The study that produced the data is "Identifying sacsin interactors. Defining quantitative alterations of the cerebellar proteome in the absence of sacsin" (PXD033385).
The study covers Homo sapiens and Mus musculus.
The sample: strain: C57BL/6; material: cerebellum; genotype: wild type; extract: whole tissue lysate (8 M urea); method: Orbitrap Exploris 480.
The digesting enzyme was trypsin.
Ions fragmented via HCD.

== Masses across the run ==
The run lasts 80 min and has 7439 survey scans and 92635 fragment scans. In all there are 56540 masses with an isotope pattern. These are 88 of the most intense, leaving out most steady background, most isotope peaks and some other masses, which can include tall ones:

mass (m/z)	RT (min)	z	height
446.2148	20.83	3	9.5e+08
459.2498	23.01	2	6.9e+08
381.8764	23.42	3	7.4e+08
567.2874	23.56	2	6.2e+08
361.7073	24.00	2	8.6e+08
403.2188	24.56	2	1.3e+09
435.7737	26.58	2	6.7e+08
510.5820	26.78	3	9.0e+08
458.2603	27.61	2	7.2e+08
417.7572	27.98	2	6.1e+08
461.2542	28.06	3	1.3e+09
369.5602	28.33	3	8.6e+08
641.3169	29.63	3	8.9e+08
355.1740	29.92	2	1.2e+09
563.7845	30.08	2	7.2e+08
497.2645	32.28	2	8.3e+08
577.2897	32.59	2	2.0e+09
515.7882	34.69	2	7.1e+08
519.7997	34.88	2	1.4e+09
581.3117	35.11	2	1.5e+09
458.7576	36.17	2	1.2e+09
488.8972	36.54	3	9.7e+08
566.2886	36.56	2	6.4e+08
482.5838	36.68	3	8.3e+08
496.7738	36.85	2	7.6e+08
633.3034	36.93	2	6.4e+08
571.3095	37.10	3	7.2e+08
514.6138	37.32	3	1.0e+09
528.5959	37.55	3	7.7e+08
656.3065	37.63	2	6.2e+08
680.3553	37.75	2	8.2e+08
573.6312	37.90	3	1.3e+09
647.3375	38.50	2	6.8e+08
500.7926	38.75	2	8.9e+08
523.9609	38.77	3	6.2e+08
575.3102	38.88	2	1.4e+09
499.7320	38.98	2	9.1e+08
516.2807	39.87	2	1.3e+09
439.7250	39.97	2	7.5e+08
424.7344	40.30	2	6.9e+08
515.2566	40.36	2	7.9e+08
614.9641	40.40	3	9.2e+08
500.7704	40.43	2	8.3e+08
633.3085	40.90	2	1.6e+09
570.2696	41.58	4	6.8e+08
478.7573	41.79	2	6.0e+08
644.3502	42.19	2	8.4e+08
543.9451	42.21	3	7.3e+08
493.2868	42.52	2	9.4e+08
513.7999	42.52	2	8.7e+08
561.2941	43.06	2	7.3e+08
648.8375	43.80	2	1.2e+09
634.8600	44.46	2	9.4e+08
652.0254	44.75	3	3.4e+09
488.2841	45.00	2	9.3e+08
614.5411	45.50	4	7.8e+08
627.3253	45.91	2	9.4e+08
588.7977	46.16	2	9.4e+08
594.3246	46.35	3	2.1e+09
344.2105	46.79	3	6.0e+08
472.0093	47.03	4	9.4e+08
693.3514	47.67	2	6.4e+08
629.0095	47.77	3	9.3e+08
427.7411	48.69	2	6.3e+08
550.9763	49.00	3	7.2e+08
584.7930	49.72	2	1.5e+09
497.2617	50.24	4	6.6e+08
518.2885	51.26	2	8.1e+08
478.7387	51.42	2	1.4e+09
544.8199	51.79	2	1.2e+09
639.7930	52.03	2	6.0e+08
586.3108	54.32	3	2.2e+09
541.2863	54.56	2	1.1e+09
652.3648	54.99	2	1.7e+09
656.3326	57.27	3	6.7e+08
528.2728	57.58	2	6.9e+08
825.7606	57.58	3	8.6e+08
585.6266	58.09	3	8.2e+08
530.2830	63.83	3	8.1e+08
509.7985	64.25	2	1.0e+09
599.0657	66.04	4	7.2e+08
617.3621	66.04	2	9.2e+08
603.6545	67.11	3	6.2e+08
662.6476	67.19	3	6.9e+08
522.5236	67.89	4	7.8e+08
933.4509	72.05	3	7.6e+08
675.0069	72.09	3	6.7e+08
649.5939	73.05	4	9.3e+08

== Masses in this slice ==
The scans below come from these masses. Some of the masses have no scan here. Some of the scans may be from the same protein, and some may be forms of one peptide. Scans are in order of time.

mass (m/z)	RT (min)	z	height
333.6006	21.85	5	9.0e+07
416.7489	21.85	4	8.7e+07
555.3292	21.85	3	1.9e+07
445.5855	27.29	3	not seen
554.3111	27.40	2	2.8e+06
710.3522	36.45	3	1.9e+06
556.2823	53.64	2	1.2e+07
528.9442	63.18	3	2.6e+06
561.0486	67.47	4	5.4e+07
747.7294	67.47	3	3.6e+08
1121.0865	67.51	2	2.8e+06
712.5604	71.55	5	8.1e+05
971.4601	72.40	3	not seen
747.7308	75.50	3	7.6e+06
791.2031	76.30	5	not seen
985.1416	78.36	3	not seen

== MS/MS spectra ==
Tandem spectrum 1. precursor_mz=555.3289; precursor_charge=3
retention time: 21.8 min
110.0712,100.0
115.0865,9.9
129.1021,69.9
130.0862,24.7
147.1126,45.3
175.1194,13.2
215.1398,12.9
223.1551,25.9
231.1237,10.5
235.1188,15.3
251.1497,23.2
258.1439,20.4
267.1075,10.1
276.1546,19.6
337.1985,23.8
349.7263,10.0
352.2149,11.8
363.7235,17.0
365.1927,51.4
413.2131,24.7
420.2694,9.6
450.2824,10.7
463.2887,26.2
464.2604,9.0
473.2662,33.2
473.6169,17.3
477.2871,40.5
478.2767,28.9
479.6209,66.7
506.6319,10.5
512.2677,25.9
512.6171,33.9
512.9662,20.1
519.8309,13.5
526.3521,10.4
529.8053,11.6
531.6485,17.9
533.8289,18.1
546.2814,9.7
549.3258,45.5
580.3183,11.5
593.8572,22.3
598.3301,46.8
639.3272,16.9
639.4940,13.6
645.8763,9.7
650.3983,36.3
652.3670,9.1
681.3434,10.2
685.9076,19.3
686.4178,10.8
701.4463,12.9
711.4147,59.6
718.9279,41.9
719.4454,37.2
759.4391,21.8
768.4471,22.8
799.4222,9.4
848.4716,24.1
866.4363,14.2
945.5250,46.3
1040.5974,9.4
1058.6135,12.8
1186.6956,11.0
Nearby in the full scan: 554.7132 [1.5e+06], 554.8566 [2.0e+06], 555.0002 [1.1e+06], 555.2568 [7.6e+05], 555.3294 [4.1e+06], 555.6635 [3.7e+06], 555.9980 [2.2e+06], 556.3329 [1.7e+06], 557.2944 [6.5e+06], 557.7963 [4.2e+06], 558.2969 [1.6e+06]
Fragment annotation:
147.1126 → y1
276.1546 → y2
413.2131 → y3
598.3301 → y5
711.4147 → y6
848.4716 → y7
945.5250 → y8
473.2662 → y8²⁺
1058.6135 → y9
529.8053 → y9²⁺
1186.6956 → y10
593.8572 → y10²⁺
650.3983 → y11²⁺
718.9279 → y12²⁺
479.6209 → y12³⁺
531.6485 → y14³⁺
365.1927 → b4
478.2767 → b5
477.2871 → b9²⁺
533.8289 → b10²⁺
759.4391 → b14²⁺
129.1021 → y1-H2O
130.0862 → y1-NH3
258.1439 → y2-H2O
580.3183 → y5-H2O
464.2604 → y8-H2O²⁺
1040.5974 → y9-H2O
701.4463 → b7-H2O
685.9076 → b13-H2O²⁺
337.1985 → a4
450.2824 → a5
549.3258 → parent-H2O³⁺
223.1551 → internal-HI-CO
235.1188 → internal-PH
251.1497 → internal-HI
267.1075 → internal-HE
110.0712 → imm H
Leading candidate: AGVHIKLPHLGKHEK
Chance of being right: 99%
Runners-up: none found

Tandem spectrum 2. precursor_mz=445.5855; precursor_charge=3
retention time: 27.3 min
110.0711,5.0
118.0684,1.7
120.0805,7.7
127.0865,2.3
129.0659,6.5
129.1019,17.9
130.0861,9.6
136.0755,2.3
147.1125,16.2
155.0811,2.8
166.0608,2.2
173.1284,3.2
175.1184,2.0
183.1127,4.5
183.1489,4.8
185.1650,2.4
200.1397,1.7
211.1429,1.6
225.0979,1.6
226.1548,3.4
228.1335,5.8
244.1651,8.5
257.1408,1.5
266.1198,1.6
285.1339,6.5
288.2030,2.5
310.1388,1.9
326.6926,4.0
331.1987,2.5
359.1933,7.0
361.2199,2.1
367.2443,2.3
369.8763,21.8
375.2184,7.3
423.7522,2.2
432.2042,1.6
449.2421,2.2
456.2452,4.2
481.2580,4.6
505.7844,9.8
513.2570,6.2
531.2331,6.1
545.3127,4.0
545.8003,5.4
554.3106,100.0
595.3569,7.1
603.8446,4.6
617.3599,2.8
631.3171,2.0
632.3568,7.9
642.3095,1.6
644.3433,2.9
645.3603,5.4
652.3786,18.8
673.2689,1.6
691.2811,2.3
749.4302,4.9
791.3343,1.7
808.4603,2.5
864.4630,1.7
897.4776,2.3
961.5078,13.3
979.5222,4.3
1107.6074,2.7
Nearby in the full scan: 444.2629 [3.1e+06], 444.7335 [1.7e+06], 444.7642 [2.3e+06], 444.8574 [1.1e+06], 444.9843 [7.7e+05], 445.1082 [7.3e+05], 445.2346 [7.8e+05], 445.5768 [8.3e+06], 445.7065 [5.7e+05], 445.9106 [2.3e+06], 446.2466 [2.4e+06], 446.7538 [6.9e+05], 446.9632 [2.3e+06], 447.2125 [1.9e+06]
Fragment annotation:
147.1125 → y1
359.1933 → y3
456.2452 → y4
642.3095 → y6
897.4776 → y8
449.2421 → y8²⁺
505.7844 → y9²⁺
1107.6074 → y10
554.3106 → y10²⁺
369.8763 → y10³⁺
603.8446 → y11²⁺
632.3568 → y12²⁺
129.0659 → b2
228.1335 → b3
129.1019 → y1-H2O
130.0861 → y1-NH3
545.8003 → y10-NH3²⁺
200.1397 → a3
127.0865 → internal-GP-CO
155.0811 → internal-GP
183.1489 → internal-PL-CO
211.1429 → internal-PL
310.1388 → internal-PPD
367.2443 → internal-PLR
595.3569 → internal-PLRVE
652.3786 → internal-PLRVEG
Leading candidate: AGVPLRVEGPPDK
Chance of being right: 99%
Runners-up: none found

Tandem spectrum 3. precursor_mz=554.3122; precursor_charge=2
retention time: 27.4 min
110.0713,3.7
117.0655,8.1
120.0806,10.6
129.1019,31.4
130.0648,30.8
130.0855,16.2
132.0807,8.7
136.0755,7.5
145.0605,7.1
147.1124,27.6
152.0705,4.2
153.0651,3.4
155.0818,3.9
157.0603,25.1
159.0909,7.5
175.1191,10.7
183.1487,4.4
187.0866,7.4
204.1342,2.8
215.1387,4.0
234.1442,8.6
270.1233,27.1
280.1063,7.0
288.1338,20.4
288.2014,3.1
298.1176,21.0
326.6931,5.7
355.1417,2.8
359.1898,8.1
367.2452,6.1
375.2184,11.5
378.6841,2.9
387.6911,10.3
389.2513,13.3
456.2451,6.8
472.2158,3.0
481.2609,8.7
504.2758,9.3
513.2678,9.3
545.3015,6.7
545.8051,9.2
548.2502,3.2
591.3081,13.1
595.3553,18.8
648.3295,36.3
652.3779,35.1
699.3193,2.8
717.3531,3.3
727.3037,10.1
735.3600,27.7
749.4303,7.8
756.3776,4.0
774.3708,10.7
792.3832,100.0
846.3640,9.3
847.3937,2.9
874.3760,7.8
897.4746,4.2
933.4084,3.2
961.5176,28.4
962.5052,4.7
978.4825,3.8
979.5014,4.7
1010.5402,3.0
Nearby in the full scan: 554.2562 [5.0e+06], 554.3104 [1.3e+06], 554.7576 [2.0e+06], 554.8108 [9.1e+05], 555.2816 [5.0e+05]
Relative to scan 2, the neutral mass is about 227.12 Da lighter. Recurring here: that scan's y1, y3, y4 and y8.
Fragment annotation:
147.1124 → y1
359.1898 → y3
456.2451 → y4
513.2678 → y5
897.4746 → y8
367.2452 → b3
595.3553 → b5
652.3779 → b6
326.6931 → b6²⁺
749.4303 → b7
375.2184 → b7²⁺
961.5176 → b9
481.2609 → b9²⁺
129.1019 → y1-H2O
130.0855 → y1-NH3
183.1487 → a2
545.3015 → parent-H2O²⁺
545.8051 → parent-NH3²⁺
Leading candidate: PLRVEGPPDK
Chance of being right: 99%
Runners-up: none found

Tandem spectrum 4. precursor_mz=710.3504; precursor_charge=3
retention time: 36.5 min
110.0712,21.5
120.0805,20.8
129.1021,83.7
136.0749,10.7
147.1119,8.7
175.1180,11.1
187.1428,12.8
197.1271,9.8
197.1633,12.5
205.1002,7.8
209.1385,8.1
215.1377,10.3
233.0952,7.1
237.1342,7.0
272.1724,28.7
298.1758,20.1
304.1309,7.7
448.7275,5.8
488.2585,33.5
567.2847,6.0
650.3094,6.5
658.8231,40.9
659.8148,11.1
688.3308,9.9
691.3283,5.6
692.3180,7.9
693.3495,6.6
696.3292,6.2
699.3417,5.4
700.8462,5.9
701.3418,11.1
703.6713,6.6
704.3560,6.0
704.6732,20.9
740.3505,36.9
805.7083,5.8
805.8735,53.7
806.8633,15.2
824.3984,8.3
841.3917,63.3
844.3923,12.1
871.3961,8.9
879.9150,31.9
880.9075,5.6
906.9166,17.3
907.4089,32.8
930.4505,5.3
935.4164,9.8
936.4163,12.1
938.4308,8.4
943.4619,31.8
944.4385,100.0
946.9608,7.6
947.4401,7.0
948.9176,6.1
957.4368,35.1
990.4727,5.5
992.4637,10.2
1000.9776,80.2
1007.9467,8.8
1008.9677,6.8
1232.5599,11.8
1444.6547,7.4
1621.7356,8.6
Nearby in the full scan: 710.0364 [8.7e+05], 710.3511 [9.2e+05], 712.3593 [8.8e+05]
Fragment annotation:
175.1180 → y1
567.2847 → y4
696.3292 → y5
824.3984 → y6
938.4308 → y7
1232.5599 → y9
1444.6547 → y11
844.3923 → y13²⁺
879.9150 → y14²⁺
944.4385 → y15²⁺
1000.9776 → y16²⁺
871.3961 → y14-NH3²⁺
935.4164 → y15-H2O²⁺
992.4637 → y16-NH3²⁺
704.3560 → parent-H2O³⁺
704.6732 → parent-NH3³⁺
120.0805 → imm F
136.0749 → imm Y
Leading candidate: KLEASRPDFFNQEYQTR
Chance of being right: 99%
Runners-up: none found

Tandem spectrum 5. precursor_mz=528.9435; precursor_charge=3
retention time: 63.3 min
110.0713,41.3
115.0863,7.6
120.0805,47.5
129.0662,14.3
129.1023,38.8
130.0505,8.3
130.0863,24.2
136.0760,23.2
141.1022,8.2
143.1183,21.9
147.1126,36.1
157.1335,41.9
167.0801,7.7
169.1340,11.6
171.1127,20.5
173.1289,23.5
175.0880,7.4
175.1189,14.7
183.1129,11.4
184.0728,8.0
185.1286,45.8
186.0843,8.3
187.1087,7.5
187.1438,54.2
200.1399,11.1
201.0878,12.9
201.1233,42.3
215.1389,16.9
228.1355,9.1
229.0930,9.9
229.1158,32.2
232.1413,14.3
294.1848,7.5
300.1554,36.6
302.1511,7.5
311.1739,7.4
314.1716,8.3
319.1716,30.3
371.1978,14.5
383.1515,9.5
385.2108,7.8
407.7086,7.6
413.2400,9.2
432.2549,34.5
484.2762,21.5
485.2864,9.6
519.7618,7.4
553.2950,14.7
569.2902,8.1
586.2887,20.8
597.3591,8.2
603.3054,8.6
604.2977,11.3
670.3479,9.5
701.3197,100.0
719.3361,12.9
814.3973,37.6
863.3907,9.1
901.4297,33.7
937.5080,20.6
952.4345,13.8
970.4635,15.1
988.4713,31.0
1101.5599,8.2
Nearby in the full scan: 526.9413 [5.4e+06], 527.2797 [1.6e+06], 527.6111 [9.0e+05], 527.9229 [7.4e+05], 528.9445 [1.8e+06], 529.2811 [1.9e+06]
Fragment annotation: nothing assigned
Leading candidate: no peptide assigned

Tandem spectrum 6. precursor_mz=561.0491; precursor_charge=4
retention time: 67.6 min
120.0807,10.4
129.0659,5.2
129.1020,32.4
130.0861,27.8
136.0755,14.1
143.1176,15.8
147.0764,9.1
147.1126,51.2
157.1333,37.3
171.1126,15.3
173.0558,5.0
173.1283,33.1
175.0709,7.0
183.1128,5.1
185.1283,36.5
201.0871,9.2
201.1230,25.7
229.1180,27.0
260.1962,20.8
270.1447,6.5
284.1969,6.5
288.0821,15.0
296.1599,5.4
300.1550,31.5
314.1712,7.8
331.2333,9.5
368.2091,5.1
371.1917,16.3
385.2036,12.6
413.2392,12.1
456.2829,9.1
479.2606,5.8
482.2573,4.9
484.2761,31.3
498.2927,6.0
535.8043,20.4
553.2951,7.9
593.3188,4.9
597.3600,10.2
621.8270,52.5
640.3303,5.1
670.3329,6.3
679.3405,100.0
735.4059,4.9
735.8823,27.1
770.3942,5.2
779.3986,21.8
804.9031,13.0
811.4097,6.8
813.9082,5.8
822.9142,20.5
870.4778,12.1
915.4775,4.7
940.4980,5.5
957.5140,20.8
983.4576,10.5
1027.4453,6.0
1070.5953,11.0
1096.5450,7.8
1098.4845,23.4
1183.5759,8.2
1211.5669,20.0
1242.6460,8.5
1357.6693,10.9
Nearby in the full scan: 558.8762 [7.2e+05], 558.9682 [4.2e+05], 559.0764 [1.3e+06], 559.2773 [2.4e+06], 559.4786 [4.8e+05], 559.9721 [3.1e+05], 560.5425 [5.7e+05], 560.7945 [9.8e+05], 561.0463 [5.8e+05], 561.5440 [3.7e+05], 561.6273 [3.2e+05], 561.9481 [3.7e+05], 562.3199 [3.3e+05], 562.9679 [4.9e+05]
Fragment annotation:
147.1126 → y1
260.1962 → y2
331.2333 → y3
870.4778 → y7
957.5140 → y8
479.2606 → y8²⁺
1070.5953 → y9
535.8043 → y9²⁺
593.3188 → y10²⁺
1242.6460 → y11
621.8270 → y11²⁺
1357.6693 → y12
679.3405 → y12²⁺
735.8823 → y13²⁺
779.3986 → y14²⁺
822.9142 → y15²⁺
185.1283 → b2
284.1969 → b3
413.2392 → b4
484.2761 → b5
597.3600 → b6
129.1020 → y1-H2O
130.0861 → y1-NH3
640.3303 → y5-NH3
670.3329 → y12-H2O²⁺
770.3942 → y14-H2O²⁺
813.9082 → y15-H2O²⁺
157.1333 → a2
456.2829 → a5
143.1176 → internal-AV-CO
147.0764 → internal-SS-CO
171.1126 → internal-AV
173.0558 → internal-DG
173.1283 → internal-LS-CO
175.0709 → internal-SS
183.1128 → internal-LS-H2O
201.0871 → internal-EA
201.1230 → internal-LS
229.1180 → internal-VE
288.0821 → internal-DGD
296.1599 → internal-EAL-H2O
300.1550 → internal-AVE
314.1712 → internal-EAL
371.1917 → internal-AVEA
136.0755 → imm Y
Leading candidate: LAVEALSSLDGDLSGRYYALK
Chance of being right: 99%
Runners-up: none found

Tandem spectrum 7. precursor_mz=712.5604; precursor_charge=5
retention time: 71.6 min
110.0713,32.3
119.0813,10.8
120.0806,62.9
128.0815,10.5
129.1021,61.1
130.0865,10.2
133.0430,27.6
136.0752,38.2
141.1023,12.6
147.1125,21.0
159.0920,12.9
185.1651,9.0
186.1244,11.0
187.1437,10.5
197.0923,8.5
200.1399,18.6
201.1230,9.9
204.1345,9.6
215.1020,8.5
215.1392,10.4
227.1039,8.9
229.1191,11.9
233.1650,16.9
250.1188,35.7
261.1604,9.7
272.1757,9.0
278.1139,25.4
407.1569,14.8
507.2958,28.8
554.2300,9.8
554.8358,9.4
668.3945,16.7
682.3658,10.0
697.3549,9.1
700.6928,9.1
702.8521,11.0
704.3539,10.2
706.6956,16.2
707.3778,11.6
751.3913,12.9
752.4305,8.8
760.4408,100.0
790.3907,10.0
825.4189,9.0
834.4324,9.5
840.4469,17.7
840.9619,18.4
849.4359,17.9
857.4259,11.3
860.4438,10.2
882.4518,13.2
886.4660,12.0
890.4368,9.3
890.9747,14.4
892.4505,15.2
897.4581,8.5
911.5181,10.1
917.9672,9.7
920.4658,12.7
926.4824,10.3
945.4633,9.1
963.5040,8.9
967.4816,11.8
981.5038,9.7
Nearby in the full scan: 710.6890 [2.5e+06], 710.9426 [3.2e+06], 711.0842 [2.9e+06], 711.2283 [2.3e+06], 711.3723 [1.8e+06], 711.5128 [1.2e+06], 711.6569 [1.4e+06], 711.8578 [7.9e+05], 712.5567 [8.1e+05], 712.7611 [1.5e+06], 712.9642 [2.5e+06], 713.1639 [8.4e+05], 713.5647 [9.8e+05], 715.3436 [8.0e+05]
Fragment annotation:
147.1125 → y1
554.8358 → y11²⁺
668.3945 → y13²⁺
760.4408 → y15²⁺
507.2958 → y15³⁺
840.4469 → y16²⁺
890.9747 → y17²⁺
278.1139 → b2
407.1569 → b3
554.2300 → b4
129.1021 → y1-H2O
130.0865 → y1-NH3
882.4518 → y17-NH3²⁺
250.1188 → a2
187.1437 → internal-LT-CO
215.1392 → internal-LT
110.0713 → imm H
120.0806 → imm F
133.0430 → imm C(cam)
136.0752 → imm Y
159.0920 → imm W
Leading candidate: NYEFMWNPHLGYILTC[Carbamidomethyl]PSNLGTGLRAGVHIK
Chance of being right: 90%
Runners-up: none found

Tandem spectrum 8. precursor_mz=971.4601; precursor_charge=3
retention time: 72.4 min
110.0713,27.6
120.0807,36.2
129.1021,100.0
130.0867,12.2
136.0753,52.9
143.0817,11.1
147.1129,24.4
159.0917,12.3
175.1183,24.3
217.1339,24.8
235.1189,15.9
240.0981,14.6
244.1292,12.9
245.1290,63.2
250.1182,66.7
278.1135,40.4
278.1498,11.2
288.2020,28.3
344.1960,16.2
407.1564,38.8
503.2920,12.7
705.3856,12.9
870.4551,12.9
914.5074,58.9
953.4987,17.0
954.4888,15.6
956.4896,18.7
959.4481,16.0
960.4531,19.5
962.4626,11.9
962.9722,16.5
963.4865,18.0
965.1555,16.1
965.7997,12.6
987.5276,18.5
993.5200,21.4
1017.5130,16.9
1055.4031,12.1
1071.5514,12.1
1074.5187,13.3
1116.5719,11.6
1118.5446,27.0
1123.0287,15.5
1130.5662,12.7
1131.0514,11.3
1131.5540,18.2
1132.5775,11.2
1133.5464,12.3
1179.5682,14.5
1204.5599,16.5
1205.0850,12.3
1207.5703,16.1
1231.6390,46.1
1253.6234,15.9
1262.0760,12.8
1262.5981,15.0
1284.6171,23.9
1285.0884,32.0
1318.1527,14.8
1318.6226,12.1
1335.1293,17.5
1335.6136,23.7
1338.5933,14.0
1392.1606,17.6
Fragment annotation:
175.1183 → y1
288.2020 → y2
503.2920 → y5
914.5074 → y9
1017.5130 → y10
1118.5446 → y11
1231.6390 → y12
1253.6234 → y22²⁺
1318.1527 → y23²⁺
278.1135 → b2
407.1564 → b3
250.1182 → a2
965.7997 → parent-NH3³⁺
110.0713 → imm H
120.0807 → imm F
136.0753 → imm Y
159.0917 → imm W
Leading candidate: NYEFM[Oxidation]WNPHLGYILTCPSNLGTGLR
Chance of being right: 55%
Runners-up: NYEFMW[Oxidation]NPHLGYILTCPSNLGTGLR (prob. 20%); NYEFMWNPH[Oxidation]LGYILTCPSNLGTGLR (prob. 5%); NYEFMWNP[Oxidation]HLGYILTCPSNLGTGLR (prob. 5%)

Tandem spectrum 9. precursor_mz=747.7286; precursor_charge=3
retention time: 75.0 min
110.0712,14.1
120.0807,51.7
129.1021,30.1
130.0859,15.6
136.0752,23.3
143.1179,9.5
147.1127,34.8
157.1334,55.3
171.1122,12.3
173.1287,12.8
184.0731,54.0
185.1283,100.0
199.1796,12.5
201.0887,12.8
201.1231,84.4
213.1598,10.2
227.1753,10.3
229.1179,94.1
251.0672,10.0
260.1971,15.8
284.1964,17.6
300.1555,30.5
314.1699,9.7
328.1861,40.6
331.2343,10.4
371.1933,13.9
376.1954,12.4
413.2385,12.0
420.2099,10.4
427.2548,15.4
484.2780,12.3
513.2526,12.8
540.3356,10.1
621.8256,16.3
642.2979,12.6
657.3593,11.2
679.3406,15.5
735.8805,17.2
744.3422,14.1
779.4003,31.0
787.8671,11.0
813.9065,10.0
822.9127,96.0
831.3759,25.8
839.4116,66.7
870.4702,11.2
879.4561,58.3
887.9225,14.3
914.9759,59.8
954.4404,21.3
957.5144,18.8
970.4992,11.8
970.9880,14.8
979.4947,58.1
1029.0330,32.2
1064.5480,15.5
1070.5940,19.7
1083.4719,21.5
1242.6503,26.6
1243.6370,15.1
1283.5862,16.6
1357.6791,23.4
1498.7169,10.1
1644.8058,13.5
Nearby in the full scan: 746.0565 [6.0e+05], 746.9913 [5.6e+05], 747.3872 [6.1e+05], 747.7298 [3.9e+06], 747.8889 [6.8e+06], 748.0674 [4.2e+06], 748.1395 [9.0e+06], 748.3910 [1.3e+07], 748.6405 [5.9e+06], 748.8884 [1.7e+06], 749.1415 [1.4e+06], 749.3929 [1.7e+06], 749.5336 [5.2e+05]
Same neutral mass as scan 6, in a different charge state, but 7 min later. The peaks in common include that scan's y9, y11, y11²⁺, y12, y12²⁺, y13²⁺, y14²⁺ and y15²⁺.
Fragment annotation:
147.1127 → y1
260.1971 → y2
331.2343 → y3
657.3593 → y5
957.5144 → y8
1070.5940 → y9
1242.6503 → y11
621.8256 → y11²⁺
1357.6791 → y12
679.3406 → y12²⁺
735.8805 → y13²⁺
779.4003 → y14²⁺
1644.8058 → y15
822.9127 → y15²⁺
879.4561 → y16²⁺
914.9759 → y17²⁺
979.4947 → y18²⁺
1029.0330 → y19²⁺
1064.5480 → y20²⁺
185.1283 → b2
284.1964 → b3
413.2385 → b4
484.2780 → b5
129.1021 → y1-H2O
130.0859 → y1-NH3
813.9065 → y15-H2O²⁺
970.4992 → y18-H2O²⁺
970.9880 → y18-NH3²⁺
157.1334 → a2
143.1179 → internal-AV-CO
171.1122 → internal-AV
173.1287 → internal-LS-CO
201.0887 → internal-EA
201.1231 → internal-LS
300.1555 → internal-AVE
314.1699 → internal-EAL
371.1933 → internal-AVEA
136.0752 → imm Y
Leading candidate: LAVEALSSLDGDLSGRYYALK
Chance of being right: 99%
Runners-up: none found
Probable co-eluting peptide: DLVVLLFETALLSSGFSLEDPQTHSNR, 4+, precursor 747.89. Ions: b2 229.1179, b3 328.1861, y3 376.1954, b4 427.2548, y4 513.2526, b5 540.3356, y7 839.4116, y8 954.4404

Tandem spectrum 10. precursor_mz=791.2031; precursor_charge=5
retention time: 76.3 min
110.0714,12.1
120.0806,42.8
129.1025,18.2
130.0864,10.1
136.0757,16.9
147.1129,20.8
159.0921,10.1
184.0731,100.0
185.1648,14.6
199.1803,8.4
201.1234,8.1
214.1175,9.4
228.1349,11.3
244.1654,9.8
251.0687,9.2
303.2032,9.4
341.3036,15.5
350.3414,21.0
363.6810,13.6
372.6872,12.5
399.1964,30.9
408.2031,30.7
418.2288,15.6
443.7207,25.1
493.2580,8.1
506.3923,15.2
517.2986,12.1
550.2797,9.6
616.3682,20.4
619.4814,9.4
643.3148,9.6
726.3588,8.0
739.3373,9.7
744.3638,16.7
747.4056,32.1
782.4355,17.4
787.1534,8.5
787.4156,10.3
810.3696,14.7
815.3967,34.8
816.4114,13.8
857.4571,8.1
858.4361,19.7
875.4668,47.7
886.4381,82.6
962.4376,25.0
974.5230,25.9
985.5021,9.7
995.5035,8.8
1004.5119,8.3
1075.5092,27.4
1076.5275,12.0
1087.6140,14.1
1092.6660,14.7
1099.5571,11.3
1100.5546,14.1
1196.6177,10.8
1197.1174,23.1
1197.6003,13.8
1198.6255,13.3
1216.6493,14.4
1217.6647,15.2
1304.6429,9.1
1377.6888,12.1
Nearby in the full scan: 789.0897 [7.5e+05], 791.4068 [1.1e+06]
Fragment annotation:
147.1129 → y1
303.2032 → y3
418.2288 → y4
517.2986 → y5
616.3682 → y6
747.4056 → y7
875.4668 → y8
974.5230 → y9
1087.6140 → y10
1216.6493 → y11
1196.6177 → y22²⁺
643.3148 → b7
744.3638 → b8
372.6872 → b8²⁺
815.3967 → b9
408.2031 → b9²⁺
886.4381 → b10
443.7207 → b10²⁺
985.5021 → b11
493.2580 → b11²⁺
1099.5571 → b13
550.2797 → b13²⁺
1198.6255 → b14
129.1025 → y1-H2O
130.0864 → y1-NH3
857.4571 → y8-H2O
858.4361 → y8-NH3
726.3588 → b8-H2O
363.6810 → b8-H2O²⁺
399.1964 → b9-H2O²⁺
214.1175 → internal-GGV
228.1349 → internal-VQ
120.0806 → imm F
1100.5546 → b13 13C
1197.1174 → y22²⁺ 13C
Leading candidate: RGTGGVDTAAVGGVFDVSNADRLGFSEVELVQMVVDGVK selected as M+1
Chance of being right: 20%
Runners-up: RGTGGVDTAAVGGVFDVSN[Deamidated]ADRLGFSEVELVQMVVDGVK (prob. 15%); something else (prob. 65%)

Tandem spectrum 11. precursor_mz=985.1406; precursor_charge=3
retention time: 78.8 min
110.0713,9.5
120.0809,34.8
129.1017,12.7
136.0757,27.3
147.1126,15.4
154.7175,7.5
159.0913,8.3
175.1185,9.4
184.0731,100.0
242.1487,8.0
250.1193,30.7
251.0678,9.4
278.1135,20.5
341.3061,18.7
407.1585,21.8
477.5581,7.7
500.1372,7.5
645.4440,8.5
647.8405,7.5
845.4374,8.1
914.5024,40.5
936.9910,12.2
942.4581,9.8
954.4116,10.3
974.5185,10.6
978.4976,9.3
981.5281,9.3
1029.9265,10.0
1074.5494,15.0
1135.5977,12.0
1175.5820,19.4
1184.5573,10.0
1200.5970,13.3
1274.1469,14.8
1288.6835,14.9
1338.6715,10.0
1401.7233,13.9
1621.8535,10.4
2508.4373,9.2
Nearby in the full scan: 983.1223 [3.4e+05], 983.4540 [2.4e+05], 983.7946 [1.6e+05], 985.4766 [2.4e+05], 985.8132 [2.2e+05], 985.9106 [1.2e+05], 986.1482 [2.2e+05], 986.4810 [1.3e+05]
Fragment annotation:
175.1185 → y1
914.5024 → y9
1074.5494 → y10
1175.5820 → y11
1288.6835 → y12
1621.8535 → y15
1200.5970 → y21²⁺
1274.1469 → y22²⁺
1338.6715 → y23²⁺
278.1135 → b2
407.1585 → b3
250.1193 → a2
110.0713 → imm H
120.0809 → imm F
136.0757 → imm Y
159.0913 → imm W
Leading candidate: NYEFMWNPHLGYILTC[Carbamidomethyl]PSNLGTGLR
Chance of being right: 90%
Runners-up: none found

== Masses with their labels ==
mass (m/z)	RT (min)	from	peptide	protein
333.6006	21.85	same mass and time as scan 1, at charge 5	AGVHIKLPHLGKHEK	Ckb
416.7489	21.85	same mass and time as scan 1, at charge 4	AGVHIKLPHLGKHEK	Ckb
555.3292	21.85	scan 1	AGVHIKLPHLGKHEK	Ckb
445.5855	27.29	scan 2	AGVPLRVEGPPDK	Gdap1
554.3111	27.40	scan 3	PLRVEGPPDK	Gdap1
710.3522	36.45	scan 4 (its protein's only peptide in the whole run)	KLEASRPDFFNQEYQTR	Ciao3 (rests on one peptide)
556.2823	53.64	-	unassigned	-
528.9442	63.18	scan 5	unassigned	-
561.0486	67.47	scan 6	LAVEALSSLDGDLSGRYYALK	Ckb
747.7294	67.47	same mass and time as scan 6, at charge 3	LAVEALSSLDGDLSGRYYALK	Ckb
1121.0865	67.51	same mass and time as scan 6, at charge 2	LAVEALSSLDGDLSGRYYALK	Ckb
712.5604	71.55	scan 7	NYEFMWNPHLGYILTC[Carbamidomethyl]PSNLGTGLRAGVHIK	Ckb
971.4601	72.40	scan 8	NYEFM[Oxidation]WNPHLGYILTCPSNLGTGLR (site uncertain)	Ckb
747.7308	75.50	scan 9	LAVEALSSLDGDLSGRYYALK	Ckb
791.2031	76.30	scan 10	RGTGGVDTAAVGGVFDVSNADRLGFSEVELVQMVVDGVK selected as M+1 (only a guess)	Ckb, if the peptide is right
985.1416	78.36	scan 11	NYEFMWNPHLGYILTC[Carbamidomethyl]PSNLGTGLR	Ckb

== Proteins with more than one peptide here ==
- Scans 1, 6, 7, 8, 9 and 11: 4 peptides of Creatine kinase B-type (Ckb, Q04447). These scans cover residues 157-177 and 268-307 of its 381 residues. Scan 10 may belong here too.
- Scans 2 and 3: 2 peptides of Ganglioside-induced differentiation-associated protein 1 (Gdap1, O88741). These scans cover residues 10-22 of its 358 residues.